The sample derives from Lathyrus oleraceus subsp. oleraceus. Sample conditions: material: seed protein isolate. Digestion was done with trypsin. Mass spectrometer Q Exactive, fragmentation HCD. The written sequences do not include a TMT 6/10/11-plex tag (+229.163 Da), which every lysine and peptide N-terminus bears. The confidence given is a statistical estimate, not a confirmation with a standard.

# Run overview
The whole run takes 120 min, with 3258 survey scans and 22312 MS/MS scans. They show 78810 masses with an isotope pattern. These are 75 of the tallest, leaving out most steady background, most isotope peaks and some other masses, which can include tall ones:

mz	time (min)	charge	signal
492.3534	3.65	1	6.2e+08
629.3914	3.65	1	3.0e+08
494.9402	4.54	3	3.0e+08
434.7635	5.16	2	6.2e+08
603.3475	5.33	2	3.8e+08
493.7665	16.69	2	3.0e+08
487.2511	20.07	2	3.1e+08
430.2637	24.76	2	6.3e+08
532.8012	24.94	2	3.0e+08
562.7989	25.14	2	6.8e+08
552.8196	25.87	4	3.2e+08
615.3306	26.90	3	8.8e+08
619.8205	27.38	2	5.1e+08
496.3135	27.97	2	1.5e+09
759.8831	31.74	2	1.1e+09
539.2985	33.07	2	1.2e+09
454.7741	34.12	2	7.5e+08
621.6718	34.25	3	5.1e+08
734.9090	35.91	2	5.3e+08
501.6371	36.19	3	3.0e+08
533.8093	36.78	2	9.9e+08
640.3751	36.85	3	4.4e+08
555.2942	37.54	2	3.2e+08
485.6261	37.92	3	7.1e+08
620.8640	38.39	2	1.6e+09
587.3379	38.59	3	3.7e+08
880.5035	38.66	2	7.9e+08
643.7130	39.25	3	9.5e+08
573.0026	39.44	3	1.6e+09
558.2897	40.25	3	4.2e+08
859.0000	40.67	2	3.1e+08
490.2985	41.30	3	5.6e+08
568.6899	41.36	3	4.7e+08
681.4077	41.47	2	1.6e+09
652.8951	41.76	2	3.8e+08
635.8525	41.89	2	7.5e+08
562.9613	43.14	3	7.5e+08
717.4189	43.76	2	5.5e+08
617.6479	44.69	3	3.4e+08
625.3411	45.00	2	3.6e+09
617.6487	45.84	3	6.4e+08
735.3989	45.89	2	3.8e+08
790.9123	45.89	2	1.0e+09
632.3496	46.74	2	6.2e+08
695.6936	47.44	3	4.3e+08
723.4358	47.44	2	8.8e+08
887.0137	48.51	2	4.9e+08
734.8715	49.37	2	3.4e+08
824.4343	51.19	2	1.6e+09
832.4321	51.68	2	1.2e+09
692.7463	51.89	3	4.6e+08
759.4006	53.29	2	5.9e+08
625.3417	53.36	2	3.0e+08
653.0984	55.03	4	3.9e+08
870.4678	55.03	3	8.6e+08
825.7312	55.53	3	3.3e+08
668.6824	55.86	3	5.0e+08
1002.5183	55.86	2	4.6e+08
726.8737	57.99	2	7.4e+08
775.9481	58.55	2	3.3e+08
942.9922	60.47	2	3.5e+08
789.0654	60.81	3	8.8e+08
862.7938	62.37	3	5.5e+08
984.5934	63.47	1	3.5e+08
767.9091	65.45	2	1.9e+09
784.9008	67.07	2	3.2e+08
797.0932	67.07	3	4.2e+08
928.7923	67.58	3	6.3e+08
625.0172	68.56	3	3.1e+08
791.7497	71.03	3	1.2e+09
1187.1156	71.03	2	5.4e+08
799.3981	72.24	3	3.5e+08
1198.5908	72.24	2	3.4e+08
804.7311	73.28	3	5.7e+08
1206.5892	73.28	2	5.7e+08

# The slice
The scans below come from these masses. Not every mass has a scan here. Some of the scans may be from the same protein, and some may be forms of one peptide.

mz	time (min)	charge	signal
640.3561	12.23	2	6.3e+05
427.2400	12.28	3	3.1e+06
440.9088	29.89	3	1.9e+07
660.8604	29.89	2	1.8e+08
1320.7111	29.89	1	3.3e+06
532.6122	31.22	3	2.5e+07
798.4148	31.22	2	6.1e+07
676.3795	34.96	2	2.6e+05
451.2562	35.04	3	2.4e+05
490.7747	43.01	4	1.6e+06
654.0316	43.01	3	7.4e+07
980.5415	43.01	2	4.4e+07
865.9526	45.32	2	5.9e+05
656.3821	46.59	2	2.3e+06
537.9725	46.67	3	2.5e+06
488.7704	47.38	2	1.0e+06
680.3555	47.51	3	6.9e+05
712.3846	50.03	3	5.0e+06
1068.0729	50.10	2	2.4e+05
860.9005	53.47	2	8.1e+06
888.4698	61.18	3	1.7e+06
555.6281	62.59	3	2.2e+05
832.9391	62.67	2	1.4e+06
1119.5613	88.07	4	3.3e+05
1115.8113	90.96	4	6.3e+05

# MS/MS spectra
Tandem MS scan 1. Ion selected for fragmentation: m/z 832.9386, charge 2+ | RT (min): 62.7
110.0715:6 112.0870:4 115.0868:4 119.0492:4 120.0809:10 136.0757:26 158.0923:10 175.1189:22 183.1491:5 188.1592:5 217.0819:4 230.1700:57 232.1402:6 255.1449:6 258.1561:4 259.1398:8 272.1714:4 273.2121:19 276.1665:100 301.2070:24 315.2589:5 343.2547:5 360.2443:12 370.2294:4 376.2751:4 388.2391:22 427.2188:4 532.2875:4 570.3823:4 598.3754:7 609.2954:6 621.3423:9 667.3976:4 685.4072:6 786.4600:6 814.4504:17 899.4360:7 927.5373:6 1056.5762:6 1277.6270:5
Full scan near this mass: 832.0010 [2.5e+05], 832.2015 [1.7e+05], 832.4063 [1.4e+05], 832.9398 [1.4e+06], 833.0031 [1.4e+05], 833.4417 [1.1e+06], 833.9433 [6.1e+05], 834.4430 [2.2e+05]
Possible identities:
- ASPLSELEFADTR 99%
Peak assignments: R-NH3 immonium 112.0870, F immonium 120.0809, y1-NH3 158.0923, y1 175.1189, int(SE) 217.0819, intact tag 230.1700, y2-H2O 258.1561, y2-NH3 259.1398, a1 273.2121, y2 276.1665, b1 301.2070, a2 360.2443, b2-H2O 370.2294, b2 388.2391, int(PLSE) 427.2188, a4 570.3823, b4 598.3754, y5 609.2954, b5-H2O 667.3976, b5 685.4072, a6 786.4600, b6 814.4504, b7 927.5373, b8 1056.5762, y11 1277.6270

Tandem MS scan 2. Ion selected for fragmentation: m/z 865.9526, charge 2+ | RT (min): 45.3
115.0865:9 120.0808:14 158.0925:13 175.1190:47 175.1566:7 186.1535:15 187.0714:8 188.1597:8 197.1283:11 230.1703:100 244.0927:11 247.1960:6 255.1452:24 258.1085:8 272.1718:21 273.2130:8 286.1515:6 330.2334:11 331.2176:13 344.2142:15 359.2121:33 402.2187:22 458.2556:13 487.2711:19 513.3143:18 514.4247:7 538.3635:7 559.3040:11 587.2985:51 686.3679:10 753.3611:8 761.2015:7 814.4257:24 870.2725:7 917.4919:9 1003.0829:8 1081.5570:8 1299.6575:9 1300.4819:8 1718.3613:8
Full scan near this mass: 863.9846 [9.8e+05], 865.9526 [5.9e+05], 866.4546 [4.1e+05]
Possible identities:
- NNEVQFAGEIQPR 99%
Peak assignments: F immonium 120.0808, y1-NH3 158.0925, y1 175.1190, int(GE) 187.0714, intact tag 230.1703, int(NE) 244.0927, y2-NH3 255.1452, int(AGE) 258.1085, y2 272.1718, b1 344.2142, b2 458.2556, y4 513.3143, a3 559.3040, b3 587.2985, b4 686.3679, b5 814.4257, y8 917.4919

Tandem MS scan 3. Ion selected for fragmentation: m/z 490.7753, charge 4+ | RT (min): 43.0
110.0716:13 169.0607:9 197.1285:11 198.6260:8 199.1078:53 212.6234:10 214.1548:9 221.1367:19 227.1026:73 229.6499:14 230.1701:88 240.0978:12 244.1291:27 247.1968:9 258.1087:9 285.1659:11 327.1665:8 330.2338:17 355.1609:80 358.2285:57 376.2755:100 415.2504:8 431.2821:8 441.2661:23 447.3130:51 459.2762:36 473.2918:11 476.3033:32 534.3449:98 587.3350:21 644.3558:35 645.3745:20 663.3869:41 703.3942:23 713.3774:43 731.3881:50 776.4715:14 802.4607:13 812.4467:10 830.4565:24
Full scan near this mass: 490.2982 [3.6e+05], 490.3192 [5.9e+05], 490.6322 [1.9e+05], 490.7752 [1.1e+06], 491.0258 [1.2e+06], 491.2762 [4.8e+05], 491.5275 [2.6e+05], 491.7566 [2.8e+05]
Possible identities:
- QTQGSVPEQLESAK 99%
Peak assignments: int(VP) 197.1285, int(PE-CO) 199.1078, int(PE) 227.1026, intact tag 230.1701, int(EQ-H2O) 240.0978, int(GSV) 244.1291, int(EQ) 258.1087, a1 330.2338, int(PEQ) 355.1609, b1 358.2285, y1 376.2755, a2 431.2821, b2-H2O 441.2661, y2 447.3130, b2 459.2762, y3 534.3449, b3 587.3350, b4 644.3558, y4-H2O 645.3745, y4 663.3869, a5 703.3942, b5-H2O 713.3774, b5 731.3881, y5 776.4715, a6 802.4607, b6-H2O 812.4467, b6 830.4565

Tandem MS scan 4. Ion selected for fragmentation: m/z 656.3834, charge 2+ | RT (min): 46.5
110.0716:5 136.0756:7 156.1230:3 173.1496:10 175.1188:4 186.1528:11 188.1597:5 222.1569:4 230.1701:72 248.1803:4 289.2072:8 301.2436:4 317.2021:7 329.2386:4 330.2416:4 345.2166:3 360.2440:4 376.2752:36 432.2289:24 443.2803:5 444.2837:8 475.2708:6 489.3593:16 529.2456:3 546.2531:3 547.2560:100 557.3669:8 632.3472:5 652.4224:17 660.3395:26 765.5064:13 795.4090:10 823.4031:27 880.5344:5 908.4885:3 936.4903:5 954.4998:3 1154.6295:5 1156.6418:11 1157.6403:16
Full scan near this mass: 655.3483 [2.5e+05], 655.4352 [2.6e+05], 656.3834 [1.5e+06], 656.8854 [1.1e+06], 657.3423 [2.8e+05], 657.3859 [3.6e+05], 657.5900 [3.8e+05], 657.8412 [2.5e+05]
Possible identities:
- SDDIYLK 99%
Peak assignments: Y immonium 136.0756, intact tag 230.1701, a1 289.2072, b1 317.2021, y1 376.2752, b2 432.2289, y2 489.3593, b3-H2O 529.2456, b3 547.2560, a4 632.3472, y3 652.4224, b4 660.3395, y4 765.5064, a5 795.4090, b5 823.4031, y5 880.5344, a6 908.4885, b6 936.4903

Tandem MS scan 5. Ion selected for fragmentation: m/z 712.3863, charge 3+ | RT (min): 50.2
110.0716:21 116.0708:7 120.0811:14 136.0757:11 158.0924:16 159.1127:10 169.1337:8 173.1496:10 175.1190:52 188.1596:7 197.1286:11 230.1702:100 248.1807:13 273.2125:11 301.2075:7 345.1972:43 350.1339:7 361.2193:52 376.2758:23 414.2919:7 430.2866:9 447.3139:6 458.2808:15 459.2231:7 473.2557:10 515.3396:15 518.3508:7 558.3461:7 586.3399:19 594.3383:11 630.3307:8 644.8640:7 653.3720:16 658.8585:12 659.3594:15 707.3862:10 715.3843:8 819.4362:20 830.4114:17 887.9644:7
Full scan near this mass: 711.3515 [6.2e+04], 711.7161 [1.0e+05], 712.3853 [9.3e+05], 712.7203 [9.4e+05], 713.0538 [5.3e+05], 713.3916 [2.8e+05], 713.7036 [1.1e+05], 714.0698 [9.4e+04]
Possible identities:
- DLQEDKEPVFDSVR 99%
Peak assignments: F immonium 120.0811, y1-NH3 158.0924, int(PV-CO) 169.1337, y1 175.1190, int(PV) 197.1286, intact tag 230.1702, b1 345.1972, int(FDS) 350.1339, y3 361.2193, a2 430.2866, b2 458.2808, y4-NH3 459.2231, a3 558.3461, b3 586.3399, b6^2 594.3383, y9-NH3^2 644.8640, y9^2 653.3720, b7^2 658.8585, b7^2 13C 659.3594, b8^2 707.3862, b4 715.3843, y7 819.4362, b5 830.4114, b11^2 887.9644

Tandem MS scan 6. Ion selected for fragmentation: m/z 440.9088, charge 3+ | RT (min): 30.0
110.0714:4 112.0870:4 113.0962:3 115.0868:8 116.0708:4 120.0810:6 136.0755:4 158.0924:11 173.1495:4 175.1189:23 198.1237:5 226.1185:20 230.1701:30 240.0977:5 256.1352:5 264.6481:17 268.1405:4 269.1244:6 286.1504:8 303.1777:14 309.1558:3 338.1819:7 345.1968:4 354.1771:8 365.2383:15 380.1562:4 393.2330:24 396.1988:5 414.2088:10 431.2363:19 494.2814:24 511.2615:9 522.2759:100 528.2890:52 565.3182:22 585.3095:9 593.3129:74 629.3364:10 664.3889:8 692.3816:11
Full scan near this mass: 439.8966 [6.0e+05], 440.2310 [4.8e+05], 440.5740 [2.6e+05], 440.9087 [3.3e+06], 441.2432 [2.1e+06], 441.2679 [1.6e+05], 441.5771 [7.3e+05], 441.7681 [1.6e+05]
Possible identities:
- YEAVTPQQR 99%
Peak assignments: R-NH3 immonium 112.0870, Y immonium 136.0755, y1-NH3 158.0924, y1 175.1189, int(PQ-CO) 198.1237, int(PQ) 226.1185, intact tag 230.1701, y4-NH3^2 256.1352, y4^2 264.6481, y2-NH3 286.1504, y2 303.1777, int(PQQ) 354.1771, a1 365.2383, b1 393.2330, y3-NH3 414.2088, y3 431.2363, a2 494.2814, y4-NH3 511.2615, b2 522.2759, y4 528.2890, a3 565.3182, b3 593.3129, y5 629.3364, a4 664.3889, b4 692.3816

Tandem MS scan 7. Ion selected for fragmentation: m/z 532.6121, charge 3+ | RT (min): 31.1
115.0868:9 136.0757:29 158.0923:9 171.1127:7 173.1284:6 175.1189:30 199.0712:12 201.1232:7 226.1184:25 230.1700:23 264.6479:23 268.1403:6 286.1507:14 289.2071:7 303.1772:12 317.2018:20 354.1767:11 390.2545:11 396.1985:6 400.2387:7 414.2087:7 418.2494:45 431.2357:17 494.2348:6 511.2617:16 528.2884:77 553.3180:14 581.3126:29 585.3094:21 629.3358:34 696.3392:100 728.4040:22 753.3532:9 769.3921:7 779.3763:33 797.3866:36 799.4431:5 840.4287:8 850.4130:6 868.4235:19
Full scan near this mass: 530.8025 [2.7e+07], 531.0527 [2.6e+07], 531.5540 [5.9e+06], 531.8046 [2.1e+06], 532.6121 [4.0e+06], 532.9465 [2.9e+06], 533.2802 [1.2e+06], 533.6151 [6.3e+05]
Possible identities:
- STYDTAVTPQQR 99%
Peak assignments: Y immonium 136.0757, y1-NH3 158.0923, int(AV) 171.1127, int(VT-CO) 173.1284, y1 175.1189, int(VT) 201.1232, int(PQ) 226.1184, intact tag 230.1700, y4^2 264.6479, y2-NH3 286.1507, a1 289.2071, y2 303.1772, b1 317.2018, int(PQQ) 354.1767, a2 390.2545, b2-H2O 400.2387, y3-NH3 414.2087, b2 418.2494, y3 431.2357, y4-NH3 511.2617, y4 528.2884, a3 553.3180, b3 581.3126, y5 629.3358, b4 696.3392, y6 728.4040, a5 769.3921, b5-H2O 779.3763, b5 797.3866, y7 799.4431, a6 840.4287, b6-H2O 850.4130, b6 868.4235

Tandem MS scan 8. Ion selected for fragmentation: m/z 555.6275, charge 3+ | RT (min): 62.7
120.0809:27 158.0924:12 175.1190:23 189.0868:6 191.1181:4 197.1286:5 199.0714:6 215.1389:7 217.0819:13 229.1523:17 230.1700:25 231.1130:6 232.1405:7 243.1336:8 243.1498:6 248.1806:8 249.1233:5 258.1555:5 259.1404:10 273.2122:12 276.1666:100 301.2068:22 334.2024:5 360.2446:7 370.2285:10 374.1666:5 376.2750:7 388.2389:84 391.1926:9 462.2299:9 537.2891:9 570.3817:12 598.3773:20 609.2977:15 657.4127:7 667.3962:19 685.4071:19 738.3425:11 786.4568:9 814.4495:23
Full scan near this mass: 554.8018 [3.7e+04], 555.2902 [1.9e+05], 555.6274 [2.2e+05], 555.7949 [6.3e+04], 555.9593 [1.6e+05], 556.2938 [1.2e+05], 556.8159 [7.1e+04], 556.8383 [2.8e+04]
The same neutral mass as scan 1, in a different charge state and at about the same time. The peaks in common include scan 1's b1, b2, b4, b5, b6, y1, y2 and y5.
Possible identities:
- ASPLSELEFADTR 99%
Peak assignments: F immonium 120.0809, y1-NH3 158.0924, y1 175.1190, int(SE-CO) 189.0868, int(SE-H2O) 199.0714, int(EL-CO) 215.1389, int(SE) 217.0819, intact tag 230.1700, int(EL) 243.1336, y2-H2O 258.1555, y2-NH3 259.1404, a1 273.2122, y2 276.1666, b1 301.2068, a2 360.2446, b2-H2O 370.2285, y3-NH3 374.1666, b2 388.2389, y3 391.1926, y4 462.2299, a4 570.3817, b4 598.3773, y5 609.2977, a5 657.4127, b5-H2O 667.3962, b5 685.4071, y6 738.3425, a6 786.4568, b6 814.4495

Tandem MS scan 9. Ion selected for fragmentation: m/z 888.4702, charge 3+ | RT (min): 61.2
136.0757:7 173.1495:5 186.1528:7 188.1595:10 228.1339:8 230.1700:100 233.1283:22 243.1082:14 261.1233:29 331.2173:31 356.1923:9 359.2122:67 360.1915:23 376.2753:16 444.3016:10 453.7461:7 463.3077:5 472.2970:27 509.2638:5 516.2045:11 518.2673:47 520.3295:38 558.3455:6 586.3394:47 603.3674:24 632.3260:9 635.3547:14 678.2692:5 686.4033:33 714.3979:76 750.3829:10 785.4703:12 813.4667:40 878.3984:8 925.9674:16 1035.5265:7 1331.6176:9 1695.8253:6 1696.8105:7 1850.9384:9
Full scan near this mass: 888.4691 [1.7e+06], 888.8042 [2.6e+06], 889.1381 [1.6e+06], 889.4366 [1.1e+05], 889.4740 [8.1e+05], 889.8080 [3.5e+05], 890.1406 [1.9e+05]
Possible identities:
- ELNQVPYVVELDERDDGSK 99%
Peak assignments: Y immonium 136.0757, int(LN) 228.1339, intact tag 230.1700, int(PY-CO) 233.1283, int(NQ) 243.1082, int(PY) 261.1233, a1 331.2173, int(LNQ) 356.1923, b1 359.2122, int(VPY) 360.1915, y1 376.2753, a2 444.3016, y6^2 453.7461, y2 463.3077, b2 472.2970, y7-H2O^2 509.2638, int(DERD) 516.2045, y7^2 518.2673, y3 520.3295, a3 558.3455, b3 586.3394, y9^2 632.3260, y4 635.3547, a4 686.4033, b4 714.3979, y5 750.3829, a5 785.4703, b5 813.4667, y14^2 925.9674, y7 1035.5265, y14 1850.9384

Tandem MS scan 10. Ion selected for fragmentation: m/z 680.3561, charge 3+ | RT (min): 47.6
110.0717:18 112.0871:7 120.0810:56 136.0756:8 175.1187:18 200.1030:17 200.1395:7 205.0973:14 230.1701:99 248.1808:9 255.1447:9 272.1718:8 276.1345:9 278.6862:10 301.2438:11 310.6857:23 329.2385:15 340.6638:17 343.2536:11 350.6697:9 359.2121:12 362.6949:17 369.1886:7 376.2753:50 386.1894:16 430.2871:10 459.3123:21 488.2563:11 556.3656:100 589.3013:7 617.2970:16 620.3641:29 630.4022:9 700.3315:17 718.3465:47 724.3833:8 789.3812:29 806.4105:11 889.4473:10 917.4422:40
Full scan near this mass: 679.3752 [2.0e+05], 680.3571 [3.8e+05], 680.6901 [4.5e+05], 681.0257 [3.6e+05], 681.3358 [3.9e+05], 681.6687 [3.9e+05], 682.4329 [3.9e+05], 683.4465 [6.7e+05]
Possible identities:
- EEETAQFGAQVPM[+15.9949]K 99%
Peak assignments: F immonium 120.0810, int(AQ) 200.1030, int(FG) 205.0973, intact tag 230.1701, int(QF) 276.1345, y3-CH4SO^2 278.6862, y3^2 310.6857, b1 359.2121, y1 376.2753, y2-CH4SO 459.3123, b2 488.2563, y3-CH4SO 556.3656, a3 589.3013, b3 617.2970, y3 620.3641, b4-H2O 700.3315, b4 718.3465, b5 789.3812, a6 889.4473, b6 917.4422

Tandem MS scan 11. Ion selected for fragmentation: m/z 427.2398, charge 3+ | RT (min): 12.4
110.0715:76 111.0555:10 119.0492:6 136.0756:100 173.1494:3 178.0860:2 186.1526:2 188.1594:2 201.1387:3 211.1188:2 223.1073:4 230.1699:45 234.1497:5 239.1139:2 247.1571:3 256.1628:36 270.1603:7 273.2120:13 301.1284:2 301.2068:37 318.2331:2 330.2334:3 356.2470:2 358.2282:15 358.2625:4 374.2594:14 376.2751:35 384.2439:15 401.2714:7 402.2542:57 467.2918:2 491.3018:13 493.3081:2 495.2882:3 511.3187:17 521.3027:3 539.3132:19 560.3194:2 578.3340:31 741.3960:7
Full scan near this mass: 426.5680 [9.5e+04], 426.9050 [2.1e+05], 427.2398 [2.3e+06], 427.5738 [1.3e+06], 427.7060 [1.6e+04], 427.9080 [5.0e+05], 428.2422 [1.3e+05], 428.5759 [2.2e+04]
Possible identities:
- ATHYSDK 99%
Peak assignments: H immonium 110.0715, Y immonium 136.0756, int(TH-CO) 211.1188, intact tag 230.1699, int(TH) 239.1139, b3^2 270.1603, a1 273.2120, int(HY) 301.1284, b1 301.2068, y1-H2O 358.2625, a2 374.2594, y1 376.2751, b2-H2O 384.2439, b2 402.2542, y2 491.3018, a3 511.3187, b3-H2O 521.3027, b3 539.3132, y3-H2O 560.3194, y3 578.3340, y4 741.3960

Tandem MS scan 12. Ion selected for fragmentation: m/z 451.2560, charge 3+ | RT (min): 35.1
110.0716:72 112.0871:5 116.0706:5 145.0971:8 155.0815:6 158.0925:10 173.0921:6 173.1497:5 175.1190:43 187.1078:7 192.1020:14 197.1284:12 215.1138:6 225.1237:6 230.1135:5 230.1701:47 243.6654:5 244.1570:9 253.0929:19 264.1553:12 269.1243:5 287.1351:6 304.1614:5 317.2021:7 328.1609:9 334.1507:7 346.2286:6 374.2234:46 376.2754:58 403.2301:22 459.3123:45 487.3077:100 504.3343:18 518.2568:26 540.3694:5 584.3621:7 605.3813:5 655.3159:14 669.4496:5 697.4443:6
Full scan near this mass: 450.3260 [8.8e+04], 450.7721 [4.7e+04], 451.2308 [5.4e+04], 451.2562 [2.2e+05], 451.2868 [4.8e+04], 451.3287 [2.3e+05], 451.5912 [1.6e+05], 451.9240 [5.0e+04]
Possible identities:
- SGLPLHDVER 99%
Peak assignments: H immonium 110.0716, R-NH3 immonium 112.0871, y1-NH3 158.0925, y1 175.1190, intact tag 230.1701, int(HD) 253.0929, y2-NH3 287.1351, y2 304.1614, b1 317.2021, y5^2 328.1609, a2 346.2286, b2 374.2234, y3 403.2301, a3 459.3123, b3 487.3077, y4 518.2568, b4 584.3621, y5 655.3159, a5 669.4496, b5 697.4443

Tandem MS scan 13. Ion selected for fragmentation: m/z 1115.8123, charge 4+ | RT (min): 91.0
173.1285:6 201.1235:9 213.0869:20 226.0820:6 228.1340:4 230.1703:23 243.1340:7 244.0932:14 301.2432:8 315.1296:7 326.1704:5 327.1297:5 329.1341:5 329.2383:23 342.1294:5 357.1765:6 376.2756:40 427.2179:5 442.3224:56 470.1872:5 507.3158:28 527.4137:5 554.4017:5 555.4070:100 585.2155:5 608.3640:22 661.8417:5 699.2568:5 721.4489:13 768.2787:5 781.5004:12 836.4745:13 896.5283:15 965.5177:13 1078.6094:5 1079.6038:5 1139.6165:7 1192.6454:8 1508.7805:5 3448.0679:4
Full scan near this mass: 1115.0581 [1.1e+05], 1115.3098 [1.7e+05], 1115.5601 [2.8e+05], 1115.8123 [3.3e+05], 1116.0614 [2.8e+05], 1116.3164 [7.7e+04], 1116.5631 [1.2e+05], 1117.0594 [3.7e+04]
Possible identities:
- VLIPEDQDNSVSLADQLENPDITSEDAQNLEDLTMK with an M+2 precursor 85%
Peak assignments: int(SL-CO) 173.1285, int(SL) 201.1235, int(PD) 213.0869, int(NL) 228.1340, intact tag 230.1703, int(LE) 243.1340, int(DQ) 244.0932, a1 301.2432, int(ADQ) 315.1296, int(PDI) 326.1704, int(NPD) 327.1297, b1 329.2383, int(PED) 342.1294, int(DQL) 357.1765, y1 376.2756, int(PDIT) 427.2179, b2 442.3224, int(PEDQ) 470.1872, y2 507.3158, a3 527.4137, b3 555.4070, int(PEDQD) 585.2155, y3 608.3640, int(PEDQDN) 699.2568, y4 721.4489, b5 781.5004, y5 836.4745, b6 896.5283, y6 965.5177, y7 1078.6094, y7 13C 1079.6038, b8 1139.6165, y8 1192.6454, b12-H2O 1508.7805

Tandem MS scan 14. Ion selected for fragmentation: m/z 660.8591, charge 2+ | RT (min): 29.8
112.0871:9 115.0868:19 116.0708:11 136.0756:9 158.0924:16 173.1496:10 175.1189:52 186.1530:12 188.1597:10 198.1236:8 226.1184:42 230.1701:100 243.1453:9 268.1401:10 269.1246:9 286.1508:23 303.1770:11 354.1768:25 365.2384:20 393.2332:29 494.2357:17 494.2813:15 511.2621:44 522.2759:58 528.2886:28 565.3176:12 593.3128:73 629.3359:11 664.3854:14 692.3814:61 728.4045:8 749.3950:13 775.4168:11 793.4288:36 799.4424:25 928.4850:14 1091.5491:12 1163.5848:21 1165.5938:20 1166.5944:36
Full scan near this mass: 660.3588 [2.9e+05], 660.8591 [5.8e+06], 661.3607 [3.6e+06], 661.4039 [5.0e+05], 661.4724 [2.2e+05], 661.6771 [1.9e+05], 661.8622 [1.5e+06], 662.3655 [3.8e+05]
The same neutral mass as scan 6, in a different charge state and at about the same time. Recurring here: that scan's b1, b2, b3, b4, y1, y2, y4 and y5.
Possible identities:
- YEAVTPQQR 99%
Peak assignments: R-NH3 immonium 112.0871, Y immonium 136.0756, y1-NH3 158.0924, y1 175.1189, int(PQ-CO) 198.1236, int(PQ) 226.1184, intact tag 230.1701, y2-NH3 286.1508, y2 303.1770, int(PQQ) 354.1768, a1 365.2384, b1 393.2332, a2 494.2813, y4-NH3 511.2621, b2 522.2759, y4 528.2886, a3 565.3176, b3 593.3128, y5 629.3359, a4 664.3854, b4 692.3814, y6 728.4045, b5-H2O 775.4168, b5 793.4288, y7 799.4424, y8 928.4850

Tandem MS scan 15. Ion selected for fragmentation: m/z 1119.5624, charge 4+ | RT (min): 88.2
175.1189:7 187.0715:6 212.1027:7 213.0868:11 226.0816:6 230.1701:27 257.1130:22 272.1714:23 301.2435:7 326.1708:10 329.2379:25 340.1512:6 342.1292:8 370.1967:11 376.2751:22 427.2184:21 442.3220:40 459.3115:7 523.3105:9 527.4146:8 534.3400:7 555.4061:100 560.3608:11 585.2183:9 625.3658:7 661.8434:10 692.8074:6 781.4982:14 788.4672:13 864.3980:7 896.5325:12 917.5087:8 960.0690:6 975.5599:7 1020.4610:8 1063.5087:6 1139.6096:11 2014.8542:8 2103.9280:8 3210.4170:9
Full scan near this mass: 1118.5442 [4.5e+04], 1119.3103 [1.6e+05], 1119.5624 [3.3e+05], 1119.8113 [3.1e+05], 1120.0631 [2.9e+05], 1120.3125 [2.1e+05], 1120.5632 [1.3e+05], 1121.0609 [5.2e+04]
Possible identities:
- VLIPEDQDNSVSLADQLENPDITSEDAQNLEDLTM[+15.9949]K with an M+1 precursor 55%
Peak assignments: int(AD) 187.0715, int(NP) 212.1027, int(PD) 213.0868, intact tag 230.1701, a1 301.2435, int(PDI) 326.1708, b1 329.2379, int(PED) 342.1292, y1 376.2751, int(PDIT) 427.2184, b2 442.3220, y2-CH4SO 459.3115, y2 523.3105, a3 527.4146, b3 555.4061, y3-CH4SO 560.3608, int(PEDQD) 585.2183, b5 781.4982, y5-CH4SO 788.4672, b6 896.5325, y6-CH4SO 917.5087, b8 1139.6096

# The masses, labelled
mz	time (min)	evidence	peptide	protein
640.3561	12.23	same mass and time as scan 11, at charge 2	ATHYSDK	Oleosin (A0A9D4Y0S6)
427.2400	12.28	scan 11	ATHYSDK	Oleosin (A0A9D4Y0S6)
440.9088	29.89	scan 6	YEAVTPQQR	Oleosin (A0A9D4Y0S6)
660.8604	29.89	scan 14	YEAVTPQQR	Oleosin (A0A9D4Y0S6)
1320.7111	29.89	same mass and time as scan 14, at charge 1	YEAVTPQQR	Oleosin (A0A9D4Y0S6)
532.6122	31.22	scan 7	STYDTAVTPQQR	Oleosin (A0A9D4Y0S6)
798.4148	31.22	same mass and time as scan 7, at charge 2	STYDTAVTPQQR	Oleosin (A0A9D4Y0S6)
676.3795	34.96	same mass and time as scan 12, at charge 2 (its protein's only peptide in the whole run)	SGLPLHDVER	Cupin type-2 domain-containing protein (A0A9D4XF53) (rests on one peptide)
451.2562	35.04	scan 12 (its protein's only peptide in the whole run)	SGLPLHDVER	Cupin type-2 domain-containing protein (A0A9D4XF53) (rests on one peptide)
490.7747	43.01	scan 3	QTQGSVPEQLESAK	Oleosin (A0A9D4Y0S6)
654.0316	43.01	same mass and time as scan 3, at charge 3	QTQGSVPEQLESAK	Oleosin (A0A9D4Y0S6)
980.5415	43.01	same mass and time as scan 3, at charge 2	QTQGSVPEQLESAK	Oleosin (A0A9D4Y0S6)
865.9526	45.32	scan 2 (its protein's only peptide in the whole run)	NNEVQFAGEIQPR	Zinc finger ZPR1-type domain-containing protein (A0A9D4W1S6) (rests on one peptide)
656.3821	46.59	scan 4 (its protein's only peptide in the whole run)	SDDIYLK	60S ribosomal protein L18, variant 2 (A0A9D4XTS9) (rests on one peptide)
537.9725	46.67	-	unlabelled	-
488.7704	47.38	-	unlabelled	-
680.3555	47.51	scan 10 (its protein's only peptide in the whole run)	EEETAQFGAQVPM[+15.9949]K	Glucose and ribitol dehydrogenase (A0A9D5A5M3) (rests on one peptide)
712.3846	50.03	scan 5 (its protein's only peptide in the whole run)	DLQEDKEPVFDSVR	argininosuccinate lyase (A0A9D5AG87) (rests on one peptide)
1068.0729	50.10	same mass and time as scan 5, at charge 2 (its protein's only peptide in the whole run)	DLQEDKEPVFDSVR	argininosuccinate lyase (A0A9D5AG87) (rests on one peptide)
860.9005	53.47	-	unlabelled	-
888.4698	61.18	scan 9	ELNQVPYVVELDERDDGSK	Glutaredoxin-C4 (A0A9D5GYG8)
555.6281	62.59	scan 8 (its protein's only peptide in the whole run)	ASPLSELEFADTR	Uncharacterized protein (A0A9D4XPH3) (rests on one peptide)
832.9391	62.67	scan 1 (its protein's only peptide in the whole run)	ASPLSELEFADTR	Uncharacterized protein (A0A9D4XPH3) (rests on one peptide)
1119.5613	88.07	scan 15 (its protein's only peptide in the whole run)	VLIPEDQDNSVSLADQLENPDITSEDAQNLEDLTM[+15.9949]K with an M+1 precursor (uncertain)	SBEI, if the peptide is right (rests on one peptide)
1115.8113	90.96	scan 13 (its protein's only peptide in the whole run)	VLIPEDQDNSVSLADQLENPDITSEDAQNLEDLTMK with an M+2 precursor	SBEI (rests on one peptide)

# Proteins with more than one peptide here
- Scans 3, 6, 7, 11 and 14: 4 peptides of Oleosin (KIW84_035287, A0A9D4Y0S6). These scans cover residues 18-38, 53-59 and 145-158 of its 201 residues.